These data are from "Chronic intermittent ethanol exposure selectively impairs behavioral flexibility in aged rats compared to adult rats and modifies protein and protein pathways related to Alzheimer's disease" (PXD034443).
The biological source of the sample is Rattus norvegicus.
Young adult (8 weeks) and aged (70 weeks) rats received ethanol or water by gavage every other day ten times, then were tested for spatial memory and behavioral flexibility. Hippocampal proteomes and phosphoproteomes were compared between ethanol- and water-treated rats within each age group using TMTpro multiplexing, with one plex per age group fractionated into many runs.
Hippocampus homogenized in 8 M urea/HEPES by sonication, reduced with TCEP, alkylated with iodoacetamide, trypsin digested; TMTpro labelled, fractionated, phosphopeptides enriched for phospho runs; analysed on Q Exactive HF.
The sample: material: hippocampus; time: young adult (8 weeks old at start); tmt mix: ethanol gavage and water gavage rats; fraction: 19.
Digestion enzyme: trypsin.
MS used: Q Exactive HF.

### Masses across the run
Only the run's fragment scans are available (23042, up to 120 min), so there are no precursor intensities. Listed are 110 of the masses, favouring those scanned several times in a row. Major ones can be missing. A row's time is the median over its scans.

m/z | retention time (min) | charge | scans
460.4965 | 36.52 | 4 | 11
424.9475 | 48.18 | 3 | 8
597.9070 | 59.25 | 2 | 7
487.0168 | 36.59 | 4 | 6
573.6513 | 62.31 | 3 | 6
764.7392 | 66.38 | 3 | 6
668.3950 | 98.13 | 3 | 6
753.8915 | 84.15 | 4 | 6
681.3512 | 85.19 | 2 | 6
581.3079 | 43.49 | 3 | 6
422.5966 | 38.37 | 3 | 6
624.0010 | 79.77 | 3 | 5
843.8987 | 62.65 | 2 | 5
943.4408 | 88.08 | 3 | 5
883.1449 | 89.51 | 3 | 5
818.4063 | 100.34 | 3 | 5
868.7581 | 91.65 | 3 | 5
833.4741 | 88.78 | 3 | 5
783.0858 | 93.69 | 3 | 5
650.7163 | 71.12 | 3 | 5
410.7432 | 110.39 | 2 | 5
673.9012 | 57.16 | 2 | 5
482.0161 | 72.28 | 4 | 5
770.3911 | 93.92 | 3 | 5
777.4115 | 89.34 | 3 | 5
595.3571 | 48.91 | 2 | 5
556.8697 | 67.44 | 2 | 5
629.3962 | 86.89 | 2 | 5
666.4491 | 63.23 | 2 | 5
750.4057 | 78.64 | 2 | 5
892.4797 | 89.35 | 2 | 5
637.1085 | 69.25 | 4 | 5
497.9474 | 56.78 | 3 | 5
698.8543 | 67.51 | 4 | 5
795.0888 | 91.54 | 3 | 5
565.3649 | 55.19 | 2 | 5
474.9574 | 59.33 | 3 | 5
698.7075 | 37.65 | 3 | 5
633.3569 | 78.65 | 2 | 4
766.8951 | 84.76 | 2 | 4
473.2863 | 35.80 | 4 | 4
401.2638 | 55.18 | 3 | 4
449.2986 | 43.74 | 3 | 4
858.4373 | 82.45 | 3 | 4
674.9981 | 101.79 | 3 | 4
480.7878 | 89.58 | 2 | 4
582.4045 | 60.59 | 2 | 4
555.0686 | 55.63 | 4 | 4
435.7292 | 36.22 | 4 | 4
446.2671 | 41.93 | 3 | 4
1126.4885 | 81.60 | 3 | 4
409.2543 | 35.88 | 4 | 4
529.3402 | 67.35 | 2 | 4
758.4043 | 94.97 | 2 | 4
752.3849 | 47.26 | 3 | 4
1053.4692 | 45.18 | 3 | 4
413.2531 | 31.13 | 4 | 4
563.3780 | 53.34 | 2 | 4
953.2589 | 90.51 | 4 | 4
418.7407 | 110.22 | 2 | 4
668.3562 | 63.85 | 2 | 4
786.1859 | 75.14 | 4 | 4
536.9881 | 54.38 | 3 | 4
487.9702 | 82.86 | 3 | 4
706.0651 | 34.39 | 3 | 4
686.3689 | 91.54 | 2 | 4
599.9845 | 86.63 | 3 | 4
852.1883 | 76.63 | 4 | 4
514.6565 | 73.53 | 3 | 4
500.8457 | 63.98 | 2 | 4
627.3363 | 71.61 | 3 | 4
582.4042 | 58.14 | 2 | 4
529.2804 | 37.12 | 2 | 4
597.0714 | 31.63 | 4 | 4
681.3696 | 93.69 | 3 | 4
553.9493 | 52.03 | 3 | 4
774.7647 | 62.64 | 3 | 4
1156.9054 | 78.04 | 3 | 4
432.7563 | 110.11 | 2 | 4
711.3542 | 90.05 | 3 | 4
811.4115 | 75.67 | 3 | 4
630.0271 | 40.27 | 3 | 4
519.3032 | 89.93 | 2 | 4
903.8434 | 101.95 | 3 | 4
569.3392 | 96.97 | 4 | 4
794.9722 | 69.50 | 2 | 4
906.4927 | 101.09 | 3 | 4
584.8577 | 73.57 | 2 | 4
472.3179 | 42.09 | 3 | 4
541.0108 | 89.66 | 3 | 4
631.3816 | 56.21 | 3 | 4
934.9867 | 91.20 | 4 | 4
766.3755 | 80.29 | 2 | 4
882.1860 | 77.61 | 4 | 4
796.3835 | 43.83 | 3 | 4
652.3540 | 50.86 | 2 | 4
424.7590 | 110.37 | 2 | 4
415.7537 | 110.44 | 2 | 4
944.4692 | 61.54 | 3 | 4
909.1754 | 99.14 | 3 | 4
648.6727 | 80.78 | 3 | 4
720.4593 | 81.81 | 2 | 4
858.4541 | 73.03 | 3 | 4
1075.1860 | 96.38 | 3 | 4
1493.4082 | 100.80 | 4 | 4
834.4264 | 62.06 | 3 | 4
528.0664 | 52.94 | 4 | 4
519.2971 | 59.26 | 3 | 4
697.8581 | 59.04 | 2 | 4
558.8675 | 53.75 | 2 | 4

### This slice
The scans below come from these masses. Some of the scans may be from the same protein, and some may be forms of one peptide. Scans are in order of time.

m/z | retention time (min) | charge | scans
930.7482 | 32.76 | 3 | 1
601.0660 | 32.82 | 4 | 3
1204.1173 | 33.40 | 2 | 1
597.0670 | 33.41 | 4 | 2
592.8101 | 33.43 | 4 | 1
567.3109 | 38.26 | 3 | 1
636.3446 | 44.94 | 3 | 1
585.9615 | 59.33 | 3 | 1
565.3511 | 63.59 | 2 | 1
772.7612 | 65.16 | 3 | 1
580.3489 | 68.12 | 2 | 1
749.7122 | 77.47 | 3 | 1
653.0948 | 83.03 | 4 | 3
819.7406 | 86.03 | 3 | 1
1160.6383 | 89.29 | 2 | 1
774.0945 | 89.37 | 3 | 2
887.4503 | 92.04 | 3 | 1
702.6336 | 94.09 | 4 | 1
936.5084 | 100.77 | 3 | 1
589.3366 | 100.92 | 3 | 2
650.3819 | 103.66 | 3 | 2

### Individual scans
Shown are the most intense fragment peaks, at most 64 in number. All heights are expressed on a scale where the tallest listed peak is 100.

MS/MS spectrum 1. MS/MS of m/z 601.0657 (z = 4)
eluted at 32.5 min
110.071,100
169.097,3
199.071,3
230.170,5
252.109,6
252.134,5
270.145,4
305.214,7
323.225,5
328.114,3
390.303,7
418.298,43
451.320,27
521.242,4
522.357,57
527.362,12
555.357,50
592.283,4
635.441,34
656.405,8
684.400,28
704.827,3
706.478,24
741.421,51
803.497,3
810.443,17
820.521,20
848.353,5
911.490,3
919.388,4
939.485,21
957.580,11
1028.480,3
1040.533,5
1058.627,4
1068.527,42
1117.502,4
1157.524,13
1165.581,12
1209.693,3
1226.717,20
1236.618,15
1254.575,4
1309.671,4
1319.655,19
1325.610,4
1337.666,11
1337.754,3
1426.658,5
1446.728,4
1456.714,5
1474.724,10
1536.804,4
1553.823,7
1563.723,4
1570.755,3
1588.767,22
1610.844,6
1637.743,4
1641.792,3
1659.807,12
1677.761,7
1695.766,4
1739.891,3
Likeliest peptide: no confident match

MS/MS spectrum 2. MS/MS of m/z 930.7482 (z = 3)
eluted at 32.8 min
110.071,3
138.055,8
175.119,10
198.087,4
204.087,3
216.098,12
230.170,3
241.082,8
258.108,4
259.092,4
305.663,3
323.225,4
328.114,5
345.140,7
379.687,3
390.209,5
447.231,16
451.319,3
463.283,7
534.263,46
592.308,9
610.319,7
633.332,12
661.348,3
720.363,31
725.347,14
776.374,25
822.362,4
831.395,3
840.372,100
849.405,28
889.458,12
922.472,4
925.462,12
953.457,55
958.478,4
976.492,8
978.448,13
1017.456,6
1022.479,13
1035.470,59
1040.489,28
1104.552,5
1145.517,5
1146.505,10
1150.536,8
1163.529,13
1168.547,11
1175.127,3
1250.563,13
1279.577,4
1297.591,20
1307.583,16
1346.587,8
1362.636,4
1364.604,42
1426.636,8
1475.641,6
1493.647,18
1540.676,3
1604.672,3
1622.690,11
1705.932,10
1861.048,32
Likeliest peptide: (tmtpro)-GTM(ox)DDISQEEGGSQGEESVSGSQR
Estimated confidence: 99%
Other possibilities: n/a
Source protein: Structural maintenance of chromosomes protein 1A (Smc1a, Q9Z1M9)
Matched peaks: 175.119 -> y1, 198.087 -> int. SQ-H2O, 216.098 -> int. SQ, 241.082 -> int. EE-H2O, 258.108 -> int. QE, 259.092 -> int. EE, 345.140 -> int. SQE, 390.209 -> y3, 447.231 -> y4, 463.283 -> b2, 534.263 -> y5, 592.308 -> b3-H2O, 610.319 -> b3, 633.332 -> y6, 661.348 -> b4-CH4SO, 720.363 -> y7, 725.347 -> b4, 776.374 -> b5-CH4SO, 822.362 -> b5-H2O, 831.395 -> y8-H2O, 840.372 -> b5, 849.405 -> y8, 889.458 -> b6-CH4SO, 925.462 -> a6, 953.457 -> b6, 976.492 -> b7-CH4SO, 978.448 -> y9, 1017.456 -> y10-H2O, 1022.479 -> b7-H2O, 1035.470 -> y10, 1040.489 -> b7, 1104.552 -> b8-CH4SO, 1145.517 -> y11-H2O, 1146.505 -> y11-NH3, 1150.536 -> b8-H2O, 1163.529 -> y11, 1168.547 -> b8, 1250.563 -> y12, 1279.577 -> b9-H2O, 1297.591 -> b9, 1307.583 -> y13, 1346.587 -> y14-H2O, 1362.636 -> b10-CH4SO, 1364.604 -> y14, 1426.636 -> b10, 1475.641 -> y15-H2O, 1493.647 -> y15, 1540.676 -> b12, 1604.672 -> y16-H2O, 1622.690 -> y16

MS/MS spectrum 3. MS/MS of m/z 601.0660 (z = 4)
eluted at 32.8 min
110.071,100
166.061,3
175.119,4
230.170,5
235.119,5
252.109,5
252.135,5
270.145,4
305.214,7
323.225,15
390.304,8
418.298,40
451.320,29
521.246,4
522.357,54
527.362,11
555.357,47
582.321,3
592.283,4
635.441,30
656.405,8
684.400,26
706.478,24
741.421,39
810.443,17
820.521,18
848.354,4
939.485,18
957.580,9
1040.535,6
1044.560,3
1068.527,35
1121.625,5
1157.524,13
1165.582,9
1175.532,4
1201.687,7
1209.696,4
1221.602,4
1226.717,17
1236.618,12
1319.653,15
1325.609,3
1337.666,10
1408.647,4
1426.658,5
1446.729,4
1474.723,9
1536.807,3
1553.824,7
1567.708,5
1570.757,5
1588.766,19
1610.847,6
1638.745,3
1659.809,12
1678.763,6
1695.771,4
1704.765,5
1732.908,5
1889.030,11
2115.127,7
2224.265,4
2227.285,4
Likeliest peptide: no reliable match

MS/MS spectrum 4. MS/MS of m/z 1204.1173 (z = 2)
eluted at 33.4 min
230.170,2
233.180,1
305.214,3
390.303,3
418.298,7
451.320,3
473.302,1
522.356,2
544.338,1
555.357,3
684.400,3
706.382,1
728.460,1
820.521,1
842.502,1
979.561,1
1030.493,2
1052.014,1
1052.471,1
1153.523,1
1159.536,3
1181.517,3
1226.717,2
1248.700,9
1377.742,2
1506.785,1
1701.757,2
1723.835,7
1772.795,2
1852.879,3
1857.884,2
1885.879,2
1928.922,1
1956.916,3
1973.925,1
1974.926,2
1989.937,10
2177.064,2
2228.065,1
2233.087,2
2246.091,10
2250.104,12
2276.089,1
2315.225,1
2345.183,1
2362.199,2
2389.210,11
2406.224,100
Likeliest peptide: (tmtpro)-IHEGC(cam)EEPATHNALAK(tmtpro), carrying a sodium ion in place of a proton (+21.982 Da) at an undetermined site
Estimated confidence: 90%
Other possibilities: n/a
Source protein: Clathrin heavy chain 1 (Cltc, P11442)
Matched peaks: 305.214 -> cleaved tag, 390.303 -> a1, 418.298 -> b1, 451.320 -> y1, 522.356 -> y2, 555.357 -> b2, 684.400 -> b3, 820.521 -> y5, 1030.493 -> b6, 1153.523 -> a7, 1181.517 -> b7, 1226.717 -> y9, 1377.742 -> y10, 1506.785 -> y11, 1701.757 -> b12, 1723.835 -> y13, 1772.795 -> b13, 1852.879 -> y14, 1857.884 -> a14, 1885.879 -> b14, 1928.922 -> a15, 1956.916 -> b15, 1989.937 -> y15

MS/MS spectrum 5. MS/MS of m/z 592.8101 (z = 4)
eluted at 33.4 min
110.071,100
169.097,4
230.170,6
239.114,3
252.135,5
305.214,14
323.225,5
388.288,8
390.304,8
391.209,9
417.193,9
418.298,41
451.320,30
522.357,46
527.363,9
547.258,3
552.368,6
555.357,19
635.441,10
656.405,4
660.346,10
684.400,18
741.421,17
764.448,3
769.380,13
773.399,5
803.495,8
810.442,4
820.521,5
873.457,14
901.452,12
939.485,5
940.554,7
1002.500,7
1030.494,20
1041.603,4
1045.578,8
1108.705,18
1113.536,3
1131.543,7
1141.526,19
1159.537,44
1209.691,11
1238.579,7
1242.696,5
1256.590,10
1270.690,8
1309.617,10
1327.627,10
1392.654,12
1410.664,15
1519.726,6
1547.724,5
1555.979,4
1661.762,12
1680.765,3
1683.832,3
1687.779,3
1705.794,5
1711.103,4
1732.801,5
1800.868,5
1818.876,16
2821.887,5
Compared with scan 4, the neutral mass is about 39.01 Da lighter. The peaks in common include scan 4's b1, b2, b3, b6, y1 and y2.
Likeliest peptide: (tmtpro)-IHEGC(cam)EEPATHN(-nh3)ALAK(tmtpro)
Estimated confidence: 65%
Other possibilities: another sequence or form 35%
Source protein: Clathrin heavy chain 1 (Cltc, P11442), if the peptide is right
Matched peaks: 110.071 -> Imm-H, 169.097 -> int. PA, 239.114 -> int. TH, 305.214 -> cleaved tag, 390.304 -> a1, 418.298 -> b1, 451.320 -> y1, 522.357 -> y2, 527.363 -> a2, 555.357 -> b2, 635.441 -> y3, 656.405 -> a3, 684.400 -> b3, 741.421 -> b4, 803.495 -> y5, 873.457 -> a5, 901.452 -> b5, 940.554 -> y6, 1002.500 -> a6, 1030.494 -> b6, 1041.603 -> y7, 1131.543 -> a7, 1141.526 -> b7-H2O, 1159.537 -> b7, 1209.691 -> y9, 1238.579 -> b8-H2O, 1256.590 -> b8, 1309.617 -> b9-H2O, 1327.627 -> b9, 1410.664 -> b10-H2O, 1547.724 -> b11-H2O

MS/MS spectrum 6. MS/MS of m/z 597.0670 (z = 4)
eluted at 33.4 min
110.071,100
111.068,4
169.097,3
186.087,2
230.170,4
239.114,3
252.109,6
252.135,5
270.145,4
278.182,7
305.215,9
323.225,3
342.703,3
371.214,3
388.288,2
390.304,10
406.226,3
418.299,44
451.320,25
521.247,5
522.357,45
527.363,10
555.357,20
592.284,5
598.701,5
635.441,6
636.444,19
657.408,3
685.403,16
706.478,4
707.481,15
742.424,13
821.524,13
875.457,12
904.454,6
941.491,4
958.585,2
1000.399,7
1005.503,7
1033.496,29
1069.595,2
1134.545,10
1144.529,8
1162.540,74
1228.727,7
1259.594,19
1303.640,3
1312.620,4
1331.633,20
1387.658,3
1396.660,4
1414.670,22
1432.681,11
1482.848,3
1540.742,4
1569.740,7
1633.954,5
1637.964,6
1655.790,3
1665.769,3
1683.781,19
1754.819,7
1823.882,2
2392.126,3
Compared with scan 4, the neutral mass is about 21.98 Da lighter. The peaks in common include that scan's b1, b2, y1 and y2.
Likeliest peptide: (tmtpro)-IHEGC(cam)EEPATHNALAK(tmtpro)
Estimated confidence: 99%
Other possibilities: n/a
Source protein: Clathrin heavy chain 1 (Cltc, P11442)
Matched peaks: 110.071 -> Imm-H, 252.135 -> int. PAT-H2O, 270.145 -> int. PAT, 278.182 -> b2^2, 305.215 -> cleaved tag, 342.703 -> b3^2, 371.214 -> b4^2, 390.304 -> a1, 418.299 -> b1, 451.320 -> y1, 521.247 -> int. PATHN, 522.357 -> y2, 527.363 -> a2, 555.357 -> b2, 592.284 -> int. PATHNA, 635.441 -> y3, 706.478 -> y4

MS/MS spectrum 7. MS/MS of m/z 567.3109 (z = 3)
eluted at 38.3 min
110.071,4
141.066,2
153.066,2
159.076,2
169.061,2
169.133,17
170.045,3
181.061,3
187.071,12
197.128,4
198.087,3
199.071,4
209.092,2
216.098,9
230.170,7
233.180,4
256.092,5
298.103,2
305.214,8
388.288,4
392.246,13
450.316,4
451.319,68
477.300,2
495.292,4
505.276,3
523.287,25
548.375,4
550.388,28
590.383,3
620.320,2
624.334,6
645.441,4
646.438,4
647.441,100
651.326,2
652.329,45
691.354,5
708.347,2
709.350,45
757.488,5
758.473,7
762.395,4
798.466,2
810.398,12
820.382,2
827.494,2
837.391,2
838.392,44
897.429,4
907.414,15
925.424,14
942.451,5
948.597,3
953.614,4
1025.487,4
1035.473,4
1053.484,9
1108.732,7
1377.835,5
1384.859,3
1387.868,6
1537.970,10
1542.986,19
Likeliest peptide: (tmtpro)-SMEGESQPVK(tmtpro)
Estimated confidence: 99%
Other possibilities: n/a
Source protein: Clathrin heavy chain 1 (Cltc, P11442)
Matched peaks: 159.076 -> int. EG-CO, 169.061 -> int. EG-H2O, 169.133 -> int. PV-CO, 187.071 -> int. EG, 197.128 -> int. PV, 198.087 -> int. SQ-H2O, 216.098 -> int. SQ, 305.214 -> cleaved tag, 392.246 -> b1, 451.319 -> y1, 495.292 -> a2, 505.276 -> b2-H2O, 523.287 -> b2, 550.388 -> y2, 624.334 -> a3, 647.441 -> y3, 652.329 -> b3, 709.350 -> b4, 757.488 -> y4-H2O, 758.473 -> y4-NH3, 810.398 -> a5, 820.382 -> b5-H2O, 838.392 -> b5, 897.429 -> a6, 907.414 -> b6-H2O, 925.424 -> b6, 1025.487 -> a7, 1035.473 -> b7-H2O, 1053.484 -> b7

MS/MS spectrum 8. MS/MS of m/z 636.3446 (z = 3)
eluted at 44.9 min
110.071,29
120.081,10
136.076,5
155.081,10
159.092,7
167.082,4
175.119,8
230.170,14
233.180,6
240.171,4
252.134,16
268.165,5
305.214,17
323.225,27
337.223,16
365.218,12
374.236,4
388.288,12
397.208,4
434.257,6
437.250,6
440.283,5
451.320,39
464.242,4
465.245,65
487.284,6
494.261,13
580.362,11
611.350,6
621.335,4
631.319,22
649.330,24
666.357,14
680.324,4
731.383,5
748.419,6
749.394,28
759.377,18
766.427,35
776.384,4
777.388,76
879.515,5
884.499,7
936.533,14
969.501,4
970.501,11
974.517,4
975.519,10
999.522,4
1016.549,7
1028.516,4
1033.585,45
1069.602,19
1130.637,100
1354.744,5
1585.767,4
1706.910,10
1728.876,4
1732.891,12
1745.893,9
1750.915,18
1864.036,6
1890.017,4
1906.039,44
Likeliest peptide: (tmtpro)-C(cam)PSQPPGIEGEK(tmtpro)
Estimated confidence: 99%
Other possibilities: n/a
Source protein: non-specific serine/threonine protein kinase (Mast4, A0ABK0M1X8)
Matched peaks: 155.081 -> int. PG, 252.134 -> int. PPG, 268.165 -> int. PGI, 305.214 -> cleaved tag, 365.218 -> int. PPGI, 397.208 -> int. PGIE, 437.250 -> a1, 451.320 -> y1, 465.245 -> b1, 494.261 -> int. PPGIE, 580.362 -> y2, 621.335 -> a3, 631.319 -> b3-H2O, 649.330 -> b3, 748.419 -> y4-H2O, 749.394 -> y4-NH3, 759.377 -> b4-H2O, 766.427 -> y4, 777.388 -> b4, 879.515 -> y5, 936.533 -> y6, 1016.549 -> y7-NH3, 1028.516 -> b7, 1033.585 -> y7, 1130.637 -> y8

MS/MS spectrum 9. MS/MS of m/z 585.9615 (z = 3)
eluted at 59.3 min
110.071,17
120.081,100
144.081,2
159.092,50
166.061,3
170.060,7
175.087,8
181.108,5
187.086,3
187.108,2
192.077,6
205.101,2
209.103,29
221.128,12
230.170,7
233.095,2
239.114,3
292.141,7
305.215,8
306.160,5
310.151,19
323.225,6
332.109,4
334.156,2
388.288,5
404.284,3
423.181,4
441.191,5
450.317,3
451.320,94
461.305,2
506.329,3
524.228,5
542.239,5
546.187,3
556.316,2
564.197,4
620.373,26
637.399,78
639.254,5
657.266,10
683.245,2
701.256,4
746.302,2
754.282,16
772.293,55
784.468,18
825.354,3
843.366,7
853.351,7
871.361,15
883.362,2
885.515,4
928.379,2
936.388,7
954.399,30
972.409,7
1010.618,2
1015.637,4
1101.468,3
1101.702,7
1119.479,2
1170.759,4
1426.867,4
Likeliest peptide: AHTMTDDVTFWK(tmtpro)
Estimated confidence: 99%
Other possibilities: n/a
Source protein: Clathrin heavy chain 1 (Cltc, P11442)
Matched peaks: 110.071 -> Imm-H, 120.081 -> Imm-F, 159.092 -> Imm-W, 181.108 -> a2, 205.101 -> int. TM-CO, 209.103 -> b2, 233.095 -> int. TM, 239.114 -> int. HT, 292.141 -> b3-H2O, 305.215 -> cleaved tag, 306.160 -> int. FW-CO, 310.151 -> b3, 332.109 -> int. TDD, 334.156 -> int. FW, 423.181 -> b4-H2O, 441.191 -> b4, 451.320 -> y1, 524.228 -> b5-H2O, 542.239 -> b5, 620.373 -> y2-NH3, 637.399 -> y2, 639.254 -> b6-H2O, 657.266 -> b6, 754.282 -> b7-H2O, 772.293 -> b7, 784.468 -> y3, 843.366 -> a8, 853.351 -> b8-H2O, 871.361 -> b8, 885.515 -> y4, 954.399 -> b9-H2O, 972.409 -> b9, 1101.468 -> b10-H2O, 1119.479 -> b10

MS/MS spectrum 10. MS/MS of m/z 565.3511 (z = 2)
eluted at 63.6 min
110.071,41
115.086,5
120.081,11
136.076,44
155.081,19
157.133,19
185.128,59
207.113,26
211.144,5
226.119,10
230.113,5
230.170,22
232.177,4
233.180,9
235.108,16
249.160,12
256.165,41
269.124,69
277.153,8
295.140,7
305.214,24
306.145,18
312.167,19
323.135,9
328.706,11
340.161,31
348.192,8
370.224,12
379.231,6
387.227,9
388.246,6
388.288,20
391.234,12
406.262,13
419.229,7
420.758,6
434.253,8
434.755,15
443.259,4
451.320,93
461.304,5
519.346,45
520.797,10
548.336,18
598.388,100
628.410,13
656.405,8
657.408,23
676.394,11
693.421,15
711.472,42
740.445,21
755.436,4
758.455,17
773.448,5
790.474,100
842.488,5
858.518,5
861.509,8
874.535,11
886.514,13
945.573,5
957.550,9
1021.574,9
Likeliest peptide: IAAYLFK(tmtpro)
Estimated confidence: 98%
Other possibilities: n/a
Source protein: Clathrin heavy chain 1 (Cltc, P11442)
Matched peaks: 120.081 -> Imm-F, 136.076 -> Imm-Y, 157.133 -> a2, 185.128 -> b2, 256.165 -> b3, 305.214 -> cleaved tag, 306.145 -> int. AAY, 348.192 -> int. AYL, 391.234 -> a4, 419.229 -> b4, 451.320 -> y1, 598.388 -> y2, 711.472 -> y3, 874.535 -> y4, 945.573 -> y5

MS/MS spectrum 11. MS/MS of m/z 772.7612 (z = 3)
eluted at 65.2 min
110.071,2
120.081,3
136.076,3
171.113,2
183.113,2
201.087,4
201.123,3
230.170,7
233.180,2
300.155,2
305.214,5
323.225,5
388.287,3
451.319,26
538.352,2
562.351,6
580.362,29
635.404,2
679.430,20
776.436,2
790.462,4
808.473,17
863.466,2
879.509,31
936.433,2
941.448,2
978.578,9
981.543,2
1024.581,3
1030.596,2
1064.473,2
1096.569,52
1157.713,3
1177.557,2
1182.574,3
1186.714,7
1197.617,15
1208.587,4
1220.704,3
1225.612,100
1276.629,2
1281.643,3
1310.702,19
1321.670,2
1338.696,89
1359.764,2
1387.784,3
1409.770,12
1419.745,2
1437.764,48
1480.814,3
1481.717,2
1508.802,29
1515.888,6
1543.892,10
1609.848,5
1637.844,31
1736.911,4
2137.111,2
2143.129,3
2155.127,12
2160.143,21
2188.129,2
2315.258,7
Likeliest peptide: (tmtpro)-RGQFSTDELVAEVEK(tmtpro)
Estimated confidence: 99%
Other possibilities: n/a
Source protein: Clathrin heavy chain 1 (Cltc, P11442)
Matched peaks: 120.081 -> Imm-F, 171.113 -> int. VA, 201.087 -> int. AE, 300.155 -> int. VAE, 305.214 -> cleaved tag, 451.319 -> y1, 562.351 -> y2-H2O, 580.362 -> y2, 679.430 -> y3, 776.436 -> b4-NH3, 790.462 -> y4-H2O, 808.473 -> y4, 863.466 -> b5-NH3, 879.509 -> y5, 978.578 -> y6, 981.543 -> b6, 1096.569 -> b7, 1197.617 -> a8, 1208.587 -> b8-NH3, 1220.704 -> y8, 1225.612 -> b8, 1310.702 -> a9, 1321.670 -> b9-NH3, 1338.696 -> b9, 1409.770 -> a10, 1419.745 -> b10-H2O, 1437.764 -> b10, 1480.814 -> a11, 1508.802 -> b11, 1609.848 -> a12, 1637.844 -> b12, 1736.911 -> b13

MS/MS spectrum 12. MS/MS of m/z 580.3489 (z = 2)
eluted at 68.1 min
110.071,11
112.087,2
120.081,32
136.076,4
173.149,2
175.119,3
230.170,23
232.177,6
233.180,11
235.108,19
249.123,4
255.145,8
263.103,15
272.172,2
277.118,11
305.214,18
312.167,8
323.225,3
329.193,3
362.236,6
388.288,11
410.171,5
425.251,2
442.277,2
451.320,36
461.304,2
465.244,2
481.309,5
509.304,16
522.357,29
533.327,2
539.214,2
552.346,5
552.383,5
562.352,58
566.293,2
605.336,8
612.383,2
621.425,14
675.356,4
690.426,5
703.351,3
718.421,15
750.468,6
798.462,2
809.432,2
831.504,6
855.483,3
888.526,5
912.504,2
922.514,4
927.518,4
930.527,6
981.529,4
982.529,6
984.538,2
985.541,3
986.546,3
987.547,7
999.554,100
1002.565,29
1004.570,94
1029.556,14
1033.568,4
Likeliest peptide: (tmtpro)-GWGLLGPR
Estimated confidence: 90%
Other possibilities: n/a
Source protein: ATP-dependent RNA helicase DHX30 (Dhx30, Q5BJS0)
Matched peaks: 112.087 -> Imm-R-NH3, 175.119 -> y1, 255.145 -> y2-NH3, 272.172 -> y2, 305.214 -> cleaved tag, 312.167 -> y3-NH3, 329.193 -> y3, 362.236 -> b1, 425.251 -> y4-NH3, 442.277 -> y4, 605.336 -> b3, 612.383 -> y6, 690.426 -> a4, 718.421 -> b4, 798.462 -> y7, 831.504 -> b5, 888.526 -> b6

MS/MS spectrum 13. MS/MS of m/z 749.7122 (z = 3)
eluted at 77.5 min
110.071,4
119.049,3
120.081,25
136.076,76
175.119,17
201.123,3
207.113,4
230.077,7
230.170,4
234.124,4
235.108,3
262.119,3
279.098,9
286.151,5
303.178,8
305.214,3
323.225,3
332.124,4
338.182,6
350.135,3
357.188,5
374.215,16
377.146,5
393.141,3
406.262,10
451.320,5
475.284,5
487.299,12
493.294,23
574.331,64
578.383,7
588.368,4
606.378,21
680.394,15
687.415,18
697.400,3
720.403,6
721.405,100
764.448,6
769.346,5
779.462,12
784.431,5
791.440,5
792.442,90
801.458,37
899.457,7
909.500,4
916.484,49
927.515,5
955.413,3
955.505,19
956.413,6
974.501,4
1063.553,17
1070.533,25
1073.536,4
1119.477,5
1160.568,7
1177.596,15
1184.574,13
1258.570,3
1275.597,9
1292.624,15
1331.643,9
Likeliest peptide: (tmtpro)-TSIDAYDNFDNISLAQR
Estimated confidence: 99%
Other possibilities: n/a
Source protein: Clathrin heavy chain 1 (Cltc, P11442)
Matched peaks: 120.081 -> Imm-F, 136.076 -> Imm-Y, 175.119 -> y1, 201.123 -> int. SI, 207.113 -> int. AY-CO, 230.077 -> int. DN, 234.124 -> int. NF-CO, 235.108 -> int. AY, 262.119 -> int. NF, 279.098 -> int. YD, 286.151 -> y2-NH3, 303.178 -> y2, 305.214 -> cleaved tag, 350.135 -> int. DAY, 357.188 -> y3-NH3, 374.215 -> y3, 377.146 -> int. DNF, 393.141 -> int. YDN, 406.262 -> b1, 475.284 -> b2-H2O, 487.299 -> y4, 493.294 -> b2, 574.331 -> y5, 578.383 -> a3, 588.368 -> b3-H2O, 606.378 -> b3, 687.415 -> y6, 721.405 -> b4, 764.448 -> a5, 784.431 -> y7-NH3, 792.442 -> b5, 801.458 -> y7, 899.457 -> y8-NH3, 916.484 -> y8, 927.515 -> a6, 955.505 -> b6, 1063.553 -> y9, 1070.533 -> b7, 1160.568 -> y10-NH3, 1177.596 -> y10, 1184.574 -> b8, 1275.597 -> y11-NH3, 1292.624 -> y11, 1331.643 -> b9

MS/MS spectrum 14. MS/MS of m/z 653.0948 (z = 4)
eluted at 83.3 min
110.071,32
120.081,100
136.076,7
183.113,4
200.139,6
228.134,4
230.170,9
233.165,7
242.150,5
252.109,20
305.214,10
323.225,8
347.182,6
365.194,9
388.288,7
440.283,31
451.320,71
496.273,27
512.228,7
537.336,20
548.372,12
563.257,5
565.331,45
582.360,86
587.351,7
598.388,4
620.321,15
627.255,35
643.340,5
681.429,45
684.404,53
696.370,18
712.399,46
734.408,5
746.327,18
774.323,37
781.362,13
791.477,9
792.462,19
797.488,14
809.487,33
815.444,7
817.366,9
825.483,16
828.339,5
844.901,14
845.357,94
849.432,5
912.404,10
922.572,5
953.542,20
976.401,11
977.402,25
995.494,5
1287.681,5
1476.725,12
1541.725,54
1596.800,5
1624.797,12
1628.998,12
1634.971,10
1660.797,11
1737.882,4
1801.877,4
Likeliest peptide: (tmtpro)-HNIM(ox)DFAMPYFIQVMK(tmtpro)
Estimated confidence: 60%
Other possibilities: (tmtpro)-HNIMDFAM(ox)PYFIQVMK(tmtpro) 30%
Positional isomers that this scan does not fully resolve.
Source protein: Clathrin heavy chain 1 (Cltc, P11442)
Matched peaks, taking the likeliest candidate: 110.071 -> Imm-H, 120.081 -> Imm-F, 136.076 -> Imm-Y, 305.214 -> cleaved tag, 451.320 -> y1, 565.331 -> y2-NH3, 582.360 -> y2, 681.429 -> y3, 791.477 -> y4-H2O, 792.462 -> y4-NH3, 809.487 -> y4, 922.572 -> y5, 1476.725 -> b10-CH4SO

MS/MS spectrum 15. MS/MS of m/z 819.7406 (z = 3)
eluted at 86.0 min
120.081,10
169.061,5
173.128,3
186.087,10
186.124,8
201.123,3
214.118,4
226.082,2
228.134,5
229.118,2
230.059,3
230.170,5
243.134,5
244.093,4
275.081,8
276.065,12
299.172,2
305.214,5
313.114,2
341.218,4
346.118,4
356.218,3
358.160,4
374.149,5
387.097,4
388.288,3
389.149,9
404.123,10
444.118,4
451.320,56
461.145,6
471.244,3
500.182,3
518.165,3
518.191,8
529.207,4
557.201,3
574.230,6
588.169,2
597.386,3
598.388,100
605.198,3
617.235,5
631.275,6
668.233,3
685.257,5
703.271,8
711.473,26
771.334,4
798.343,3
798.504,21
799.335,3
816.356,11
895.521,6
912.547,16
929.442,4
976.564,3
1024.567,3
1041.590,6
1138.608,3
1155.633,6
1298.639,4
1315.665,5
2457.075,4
Likeliest peptide: GQC(cam)DLELINVC(cam)NENSLFK(tmtpro)
Estimated confidence: 99%
Other possibilities: n/a
Source protein: Clathrin heavy chain 1 (Cltc, P11442)
Matched peaks: 120.081 -> Imm-F, 169.061 -> b2-NH3, 173.128 -> int. SL-CO, 186.087 -> b2, 186.124 -> int. NV-CO, 201.123 -> int. SL, 214.118 -> int. NV, 226.082 -> int. NE-H2O, 228.134 -> int. IN, 229.118 -> int. DL, 243.134 -> int. LE, 244.093 -> int. NE, 275.081 -> int. C(cam)N, 276.065 -> int. C(cam)D, 305.214 -> cleaved tag, 341.218 -> int. LIN, 346.118 -> b3, 356.218 -> int. LEL, 358.160 -> int. DLE, 374.149 -> int. NVC(cam), 389.149 -> int. C(cam)DL, 404.123 -> int. QC(cam)D, 444.118 -> b4-NH3, 451.320 -> y1, 461.145 -> b4, 471.244 -> int. DLEL, 518.165 -> int. C(cam)NEN, 518.191 -> int. C(cam)DLE, 557.201 -> b5-NH3, 574.230 -> b5, 598.388 -> y2, 685.257 -> b6-H2O, 703.271 -> b6, 711.473 -> y3, 798.343 -> b7-H2O, 798.504 -> y4, 799.335 -> b7-NH3, 816.356 -> b7, 895.521 -> y5-NH3, 912.547 -> y5, 929.442 -> b8, 1024.567 -> y6-NH3, 1041.590 -> y6, 1138.608 -> y7-NH3, 1155.633 -> y7, 1298.639 -> y8-NH3, 1315.665 -> y8

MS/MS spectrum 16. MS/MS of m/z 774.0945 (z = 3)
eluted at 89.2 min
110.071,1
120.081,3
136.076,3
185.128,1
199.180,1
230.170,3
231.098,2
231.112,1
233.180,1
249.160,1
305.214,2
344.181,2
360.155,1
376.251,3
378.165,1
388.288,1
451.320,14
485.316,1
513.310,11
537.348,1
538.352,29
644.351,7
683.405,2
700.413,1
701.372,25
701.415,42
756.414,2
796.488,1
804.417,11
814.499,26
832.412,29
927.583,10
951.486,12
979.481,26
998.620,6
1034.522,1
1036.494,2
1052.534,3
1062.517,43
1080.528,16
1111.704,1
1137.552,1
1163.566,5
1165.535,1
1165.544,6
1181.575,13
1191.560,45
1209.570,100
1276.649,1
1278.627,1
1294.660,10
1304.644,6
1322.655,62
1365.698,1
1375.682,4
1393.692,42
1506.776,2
Likeliest peptide: (tmtpro)-AHMGMFTELAILYSK(tmtpro)
Estimated confidence: 99%
Other possibilities: n/a
Source protein: Clathrin heavy chain 1 (Cltc, P11442)
Matched peaks: 110.071 -> Imm-H, 120.081 -> Imm-F, 136.076 -> Imm-Y, 185.128 -> int. LA, 231.098 -> int. TE, 305.214 -> cleaved tag, 344.181 -> int. TEL, 360.155 -> int. FTE-H2O, 376.251 -> b1, 378.165 -> int. FTE, 451.320 -> y1, 485.316 -> a2, 513.310 -> b2, 538.352 -> y2, 644.351 -> b3, 683.405 -> y3-H2O, 701.372 -> b4, 701.415 -> y3, 796.488 -> y4-H2O, 804.417 -> a5, 814.499 -> y4, 832.412 -> b5, 927.583 -> y5, 951.486 -> a6, 979.481 -> b6, 998.620 -> y6, 1052.534 -> a7, 1062.517 -> b7-H2O, 1080.528 -> b7, 1111.704 -> y7, 1181.575 -> a8, 1191.560 -> b8-H2O, 1209.570 -> b8, 1294.660 -> a9, 1304.644 -> b9-H2O, 1322.655 -> b9, 1365.698 -> a10, 1375.682 -> b10-H2O, 1393.692 -> b10, 1506.776 -> b11

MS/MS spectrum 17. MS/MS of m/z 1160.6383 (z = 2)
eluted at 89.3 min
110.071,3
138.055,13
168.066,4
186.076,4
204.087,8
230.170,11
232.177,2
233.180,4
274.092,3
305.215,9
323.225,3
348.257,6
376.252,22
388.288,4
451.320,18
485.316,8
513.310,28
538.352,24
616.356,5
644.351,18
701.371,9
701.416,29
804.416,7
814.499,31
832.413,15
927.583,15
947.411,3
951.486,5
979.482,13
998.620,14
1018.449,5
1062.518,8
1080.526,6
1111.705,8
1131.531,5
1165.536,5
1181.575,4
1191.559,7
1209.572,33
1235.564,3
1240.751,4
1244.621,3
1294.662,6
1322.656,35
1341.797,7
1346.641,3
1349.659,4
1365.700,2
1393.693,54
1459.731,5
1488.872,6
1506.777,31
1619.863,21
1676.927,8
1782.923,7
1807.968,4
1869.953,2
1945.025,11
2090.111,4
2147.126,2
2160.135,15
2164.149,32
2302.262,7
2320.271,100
The same neutral mass as scan 16, in a different charge state and at about the same time. Shared peaks include that scan's b11, y1, y2, y3, y4, y5, y6 and y7.
Likeliest peptide: (tmtpro)-AHMGMFTELAILYSK(tmtpro)
Estimated confidence: 99%
Other possibilities: n/a
Source protein: Clathrin heavy chain 1 (Cltc, P11442)
Matched peaks: 110.071 -> Imm-H, 305.215 -> cleaved tag, 348.257 -> a1, 376.252 -> b1, 451.320 -> y1, 485.316 -> a2, 513.310 -> b2, 538.352 -> y2, 616.356 -> a3, 644.351 -> b3, 701.371 -> b4, 701.416 -> y3, 804.416 -> a5, 814.499 -> y4, 832.413 -> b5, 927.583 -> y5, 951.486 -> a6, 979.482 -> b6, 998.620 -> y6, 1062.518 -> b7-H2O, 1080.526 -> b7, 1111.705 -> y7, 1181.575 -> a8, 1191.559 -> b8-H2O, 1209.572 -> b8, 1240.751 -> y8, 1294.662 -> a9, 1322.656 -> b9, 1341.797 -> y9, 1365.700 -> a10, 1393.693 -> b10, 1488.872 -> y10, 1506.777 -> b11, 1619.863 -> b12, 1676.927 -> y12, 1782.923 -> b13, 1807.968 -> y13, 1869.953 -> b14, 1945.025 -> y14, 2320.271 -> prec

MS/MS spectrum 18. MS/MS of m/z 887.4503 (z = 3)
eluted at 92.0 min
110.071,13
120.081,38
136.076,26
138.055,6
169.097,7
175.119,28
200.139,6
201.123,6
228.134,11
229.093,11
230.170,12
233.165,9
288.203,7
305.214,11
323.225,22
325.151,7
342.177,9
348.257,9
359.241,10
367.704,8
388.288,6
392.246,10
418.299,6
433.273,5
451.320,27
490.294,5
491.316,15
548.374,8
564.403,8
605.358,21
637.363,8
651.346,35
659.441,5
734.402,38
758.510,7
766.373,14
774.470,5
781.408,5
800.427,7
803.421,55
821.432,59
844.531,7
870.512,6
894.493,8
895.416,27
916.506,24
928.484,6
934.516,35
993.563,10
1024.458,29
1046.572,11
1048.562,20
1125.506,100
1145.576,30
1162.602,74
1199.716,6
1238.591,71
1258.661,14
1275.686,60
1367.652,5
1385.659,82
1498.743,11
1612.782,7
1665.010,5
Likeliest peptide: (tmtpro)-SVNESLNNLFITEEDYQ(deam)ALR
Estimated confidence: 98%
Other possibilities: n/a
Source protein: Clathrin heavy chain 1 (Cltc, P11442)
Matched peaks: 120.081 -> Imm-F, 136.076 -> Imm-Y, 175.119 -> y1, 200.139 -> int. LN-CO, 201.123 -> int. SL, 228.134 -> int. LN, 229.093 -> int. NN, 288.203 -> y2, 305.214 -> cleaved tag, 342.177 -> int. LNN, 359.241 -> y3, 392.246 -> b1, 491.316 -> b2, 605.358 -> b3, 651.346 -> y5, 734.402 -> b4, 766.373 -> y6, 803.421 -> b5-H2O, 821.432 -> b5, 895.416 -> y7, 916.506 -> b6-H2O, 934.516 -> b6, 1024.458 -> y8, 1048.562 -> b7, 1125.506 -> y9, 1145.576 -> b8-NH3, 1162.602 -> b8, 1238.591 -> y10, 1258.661 -> b9-NH3, 1275.686 -> b9, 1367.652 -> y11-H2O, 1385.659 -> y11, 1498.743 -> y12, 1612.782 -> y13

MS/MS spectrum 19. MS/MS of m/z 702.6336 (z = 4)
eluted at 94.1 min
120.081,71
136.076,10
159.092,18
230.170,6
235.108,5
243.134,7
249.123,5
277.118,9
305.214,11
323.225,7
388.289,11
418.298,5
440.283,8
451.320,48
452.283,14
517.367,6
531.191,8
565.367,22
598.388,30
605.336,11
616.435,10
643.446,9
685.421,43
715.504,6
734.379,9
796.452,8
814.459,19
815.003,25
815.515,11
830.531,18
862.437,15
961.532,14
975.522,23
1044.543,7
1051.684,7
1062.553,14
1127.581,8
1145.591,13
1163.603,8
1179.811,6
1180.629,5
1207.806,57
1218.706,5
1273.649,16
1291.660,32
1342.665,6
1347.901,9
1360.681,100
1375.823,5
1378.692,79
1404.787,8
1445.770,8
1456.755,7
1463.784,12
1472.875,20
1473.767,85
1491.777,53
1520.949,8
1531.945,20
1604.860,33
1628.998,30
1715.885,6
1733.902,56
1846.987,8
Likeliest peptide: (tmtpro)-YHEQLSTQSLIELFESFK(tmtpro)
Estimated confidence: 99%
Other possibilities: n/a
Source protein: Clathrin heavy chain 1 (Cltc, P11442)
Matched peaks: 120.081 -> Imm-F, 136.076 -> Imm-Y, 235.108 -> int. SF, 243.134 -> int. IE, 249.123 -> int. FE-CO, 277.118 -> int. FE, 305.214 -> cleaved tag, 440.283 -> a1, 451.320 -> y1, 598.388 -> y2, 605.336 -> b2, 685.421 -> y3, 734.379 -> b3, 796.452 -> y4-H2O, 814.459 -> y4, 862.437 -> b4, 961.532 -> y5, 975.522 -> b5, 1044.543 -> b6-H2O, 1062.553 -> b6, 1145.591 -> b7-H2O, 1163.603 -> b7, 1273.649 -> b8-H2O, 1291.660 -> b8, 1360.681 -> b9-H2O, 1378.692 -> b9, 1463.784 -> a10, 1473.767 -> b10-H2O, 1491.777 -> b10, 1604.860 -> b11, 1715.885 -> b12-H2O, 1733.902 -> b12, 1846.987 -> b13

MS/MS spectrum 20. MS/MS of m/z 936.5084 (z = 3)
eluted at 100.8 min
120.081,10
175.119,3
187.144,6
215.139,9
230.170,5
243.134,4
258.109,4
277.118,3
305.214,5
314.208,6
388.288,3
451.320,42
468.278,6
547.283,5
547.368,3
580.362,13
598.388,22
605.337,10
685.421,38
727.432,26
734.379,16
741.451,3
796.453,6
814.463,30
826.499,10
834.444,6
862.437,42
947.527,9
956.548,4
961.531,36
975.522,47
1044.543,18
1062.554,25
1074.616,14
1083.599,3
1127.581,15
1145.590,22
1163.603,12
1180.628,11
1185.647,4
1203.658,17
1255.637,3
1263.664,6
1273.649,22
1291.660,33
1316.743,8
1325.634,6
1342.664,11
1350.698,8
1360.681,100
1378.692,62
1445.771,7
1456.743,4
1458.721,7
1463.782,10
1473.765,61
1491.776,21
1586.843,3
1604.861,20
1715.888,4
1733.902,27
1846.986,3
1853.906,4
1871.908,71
Same neutral mass as scan 19, in a different charge state, but 7 min later. Shared peaks include that scan's b11, b12, b13, y1, y2, y3, y4 and y5.
Likeliest peptide: (tmtpro)-YHEQLSTQSLIELFESFK(tmtpro)
Estimated confidence: 99%
Other possibilities: n/a
Source protein: Clathrin heavy chain 1 (Cltc, P11442)
Matched peaks: 120.081 -> Imm-F, 215.139 -> int. IE-CO, 243.134 -> int. IE, 258.109 -> int. EQ, 277.118 -> int. FE, 305.214 -> cleaved tag, 314.208 -> int. SLI, 451.320 -> y1, 468.278 -> b1, 598.388 -> y2, 605.337 -> b2, 685.421 -> y3, 734.379 -> b3, 796.453 -> y4-H2O, 814.463 -> y4, 834.444 -> a4, 862.437 -> b4, 947.527 -> a5, 961.531 -> y5, 975.522 -> b5, 1044.543 -> b6-H2O, 1062.554 -> b6, 1074.616 -> y6, 1145.590 -> b7-H2O, 1163.603 -> b7, 1185.647 -> y7-H2O, 1203.658 -> y7, 1263.664 -> a8, 1273.649 -> b8-H2O, 1291.660 -> b8, 1316.743 -> y8, 1350.698 -> a9, 1360.681 -> b9-H2O, 1378.692 -> b9, 1463.782 -> a10, 1473.765 -> b10-H2O, 1491.776 -> b10, 1586.843 -> b11-H2O, 1604.861 -> b11, 1715.888 -> b12-H2O, 1733.902 -> b12, 1846.986 -> b13

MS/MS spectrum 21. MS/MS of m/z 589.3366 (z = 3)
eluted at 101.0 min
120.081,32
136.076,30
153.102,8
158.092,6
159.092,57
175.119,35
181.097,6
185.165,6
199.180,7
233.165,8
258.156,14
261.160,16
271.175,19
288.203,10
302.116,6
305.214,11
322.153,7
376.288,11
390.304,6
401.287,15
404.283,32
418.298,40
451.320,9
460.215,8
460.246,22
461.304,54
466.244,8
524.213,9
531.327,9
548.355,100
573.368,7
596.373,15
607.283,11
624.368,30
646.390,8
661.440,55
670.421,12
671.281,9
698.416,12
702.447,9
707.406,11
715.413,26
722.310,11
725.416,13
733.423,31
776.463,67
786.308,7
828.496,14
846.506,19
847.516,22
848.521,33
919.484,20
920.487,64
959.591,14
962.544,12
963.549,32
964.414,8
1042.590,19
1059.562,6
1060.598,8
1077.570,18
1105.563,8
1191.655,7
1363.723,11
Likeliest peptide: (tmtpro)-VGYTPD(-h2o)WIFLLR
Estimated confidence: 35%
Other possibilities: (tmtpro)-VGYT(-h2o)PDWIFLLR 30%; another sequence or form 35%
Positional isomers that this scan does not fully resolve.
Source protein: Clathrin heavy chain 1 (Cltc, P11442), if the peptide is right
Matched peaks, taking the likeliest candidate: 120.081 -> Imm-F, 136.076 -> Imm-Y, 158.092 -> y1-NH3, 159.092 -> Imm-W, 175.119 -> y1, 233.165 -> int. IF-CO, 261.160 -> int. IF, 271.175 -> y2-NH3, 288.203 -> y2, 305.214 -> cleaved tag, 376.288 -> a1, 401.287 -> y3, 404.283 -> b1, 461.304 -> b2, 531.327 -> y4-NH3, 548.355 -> y4, 596.373 -> a3, 624.368 -> b3, 661.440 -> y5, 707.406 -> b4-H2O, 725.416 -> b4, 847.516 -> y6, 919.484 -> b6, 1077.570 -> a7, 1105.563 -> b7

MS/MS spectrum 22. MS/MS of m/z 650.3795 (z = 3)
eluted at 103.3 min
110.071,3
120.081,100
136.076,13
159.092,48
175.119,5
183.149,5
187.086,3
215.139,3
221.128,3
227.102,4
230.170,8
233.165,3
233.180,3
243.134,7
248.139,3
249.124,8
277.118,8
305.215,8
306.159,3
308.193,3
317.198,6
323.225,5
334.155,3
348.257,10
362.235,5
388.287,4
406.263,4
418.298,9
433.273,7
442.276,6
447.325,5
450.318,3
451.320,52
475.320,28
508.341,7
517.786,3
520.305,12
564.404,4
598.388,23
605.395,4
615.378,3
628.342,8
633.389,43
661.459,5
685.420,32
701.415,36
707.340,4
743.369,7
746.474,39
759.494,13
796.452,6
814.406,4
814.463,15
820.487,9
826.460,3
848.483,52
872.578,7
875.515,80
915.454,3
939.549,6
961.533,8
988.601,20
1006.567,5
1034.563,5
Relative to scan 20, this peptide measures about 858.39 Da lighter. The peaks in common include that scan's y1, y2, y3, y4 and y5. Shifted by that mass: scan 20's b8 to 433.273 (b1 here), b9 to 520.305 (b2 here), b10 to 633.389 (b3 here), b11 to 746.474 (b4 here), b12 to 875.515 (b5 here).
Likeliest peptide: (tmtpro)-QSLIELFESFK(tmtpro)
Estimated confidence: 99%
Other possibilities: n/a
Source protein: Clathrin heavy chain 1 (Cltc, P11442)
Matched peaks: 120.081 -> Imm-F, 215.139 -> int. IE-CO, 243.134 -> int. IE, 249.124 -> int. FE-CO, 277.118 -> int. FE, 305.215 -> cleaved tag, 433.273 -> b1, 451.320 -> y1, 520.305 -> b2, 598.388 -> y2, 605.395 -> a3, 615.378 -> b3-H2O, 633.389 -> b3, 685.420 -> y3, 746.474 -> b4, 796.452 -> y4-H2O, 814.463 -> y4, 875.515 -> b5, 961.533 -> y5, 988.601 -> b6

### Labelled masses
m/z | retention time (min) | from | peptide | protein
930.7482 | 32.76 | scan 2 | (tmtpro)-GTM(ox)DDISQEEGGSQGEESVSGSQR | Smc1a
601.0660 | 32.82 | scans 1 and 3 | unknown | -
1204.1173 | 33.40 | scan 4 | (tmtpro)-IHEGC(cam)EEPATHNALAK(tmtpro) + a sodium ion in place of a proton (+21.982 Da) (site open) | Cltc
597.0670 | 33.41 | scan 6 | (tmtpro)-IHEGC(cam)EEPATHNALAK(tmtpro) | Cltc
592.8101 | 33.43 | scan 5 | (tmtpro)-IHEGC(cam)EEPATHN(-nh3)ALAK(tmtpro) (uncertain) | Cltc, if the peptide is right
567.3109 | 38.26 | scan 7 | (tmtpro)-SMEGESQPVK(tmtpro) | Cltc
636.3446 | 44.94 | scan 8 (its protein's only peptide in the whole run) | (tmtpro)-C(cam)PSQPPGIEGEK(tmtpro) | Mast4 (rests on one peptide)
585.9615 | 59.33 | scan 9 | AHTMTDDVTFWK(tmtpro) | Cltc
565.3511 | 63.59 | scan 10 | IAAYLFK(tmtpro) | Cltc
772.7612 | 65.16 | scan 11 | (tmtpro)-RGQFSTDELVAEVEK(tmtpro) | Cltc
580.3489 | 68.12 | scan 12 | (tmtpro)-GWGLLGPR | Dhx30
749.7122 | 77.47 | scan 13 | (tmtpro)-TSIDAYDNFDNISLAQR | Cltc
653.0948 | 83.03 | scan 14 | (tmtpro)-HNIM(ox)DFAMPYFIQVMK(tmtpro) (site uncertain) | Cltc
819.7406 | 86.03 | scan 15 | GQC(cam)DLELINVC(cam)NENSLFK(tmtpro) | Cltc
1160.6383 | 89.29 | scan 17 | (tmtpro)-AHMGMFTELAILYSK(tmtpro) | Cltc
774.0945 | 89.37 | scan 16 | (tmtpro)-AHMGMFTELAILYSK(tmtpro) | Cltc
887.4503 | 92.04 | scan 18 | (tmtpro)-SVNESLNNLFITEEDYQ(deam)ALR | Cltc
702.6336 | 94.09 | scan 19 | (tmtpro)-YHEQLSTQSLIELFESFK(tmtpro) | Cltc
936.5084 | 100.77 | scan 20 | (tmtpro)-YHEQLSTQSLIELFESFK(tmtpro) | Cltc
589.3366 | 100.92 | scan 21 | (tmtpro)-VGYTPD(-h2o)WIFLLR (only a guess) | Cltc, if the peptide is right
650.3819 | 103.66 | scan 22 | (tmtpro)-QSLIELFESFK(tmtpro) | Cltc

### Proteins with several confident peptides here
- Scans 4, 6, 7, 9, 10, 11, 13, 14, 15, 16, 17, 18, 19, 20 and 22: 12 peptides of Clathrin heavy chain 1 (Cltc, P11442). These scans cover residues 101-112, 131-140, 689-706, 837-851, 866-881, 924-941, 1312-1326, 1462-1498, 1510-1516 and 1589-1604 of its 1675 residues. Scans 5 and 21 may belong here too.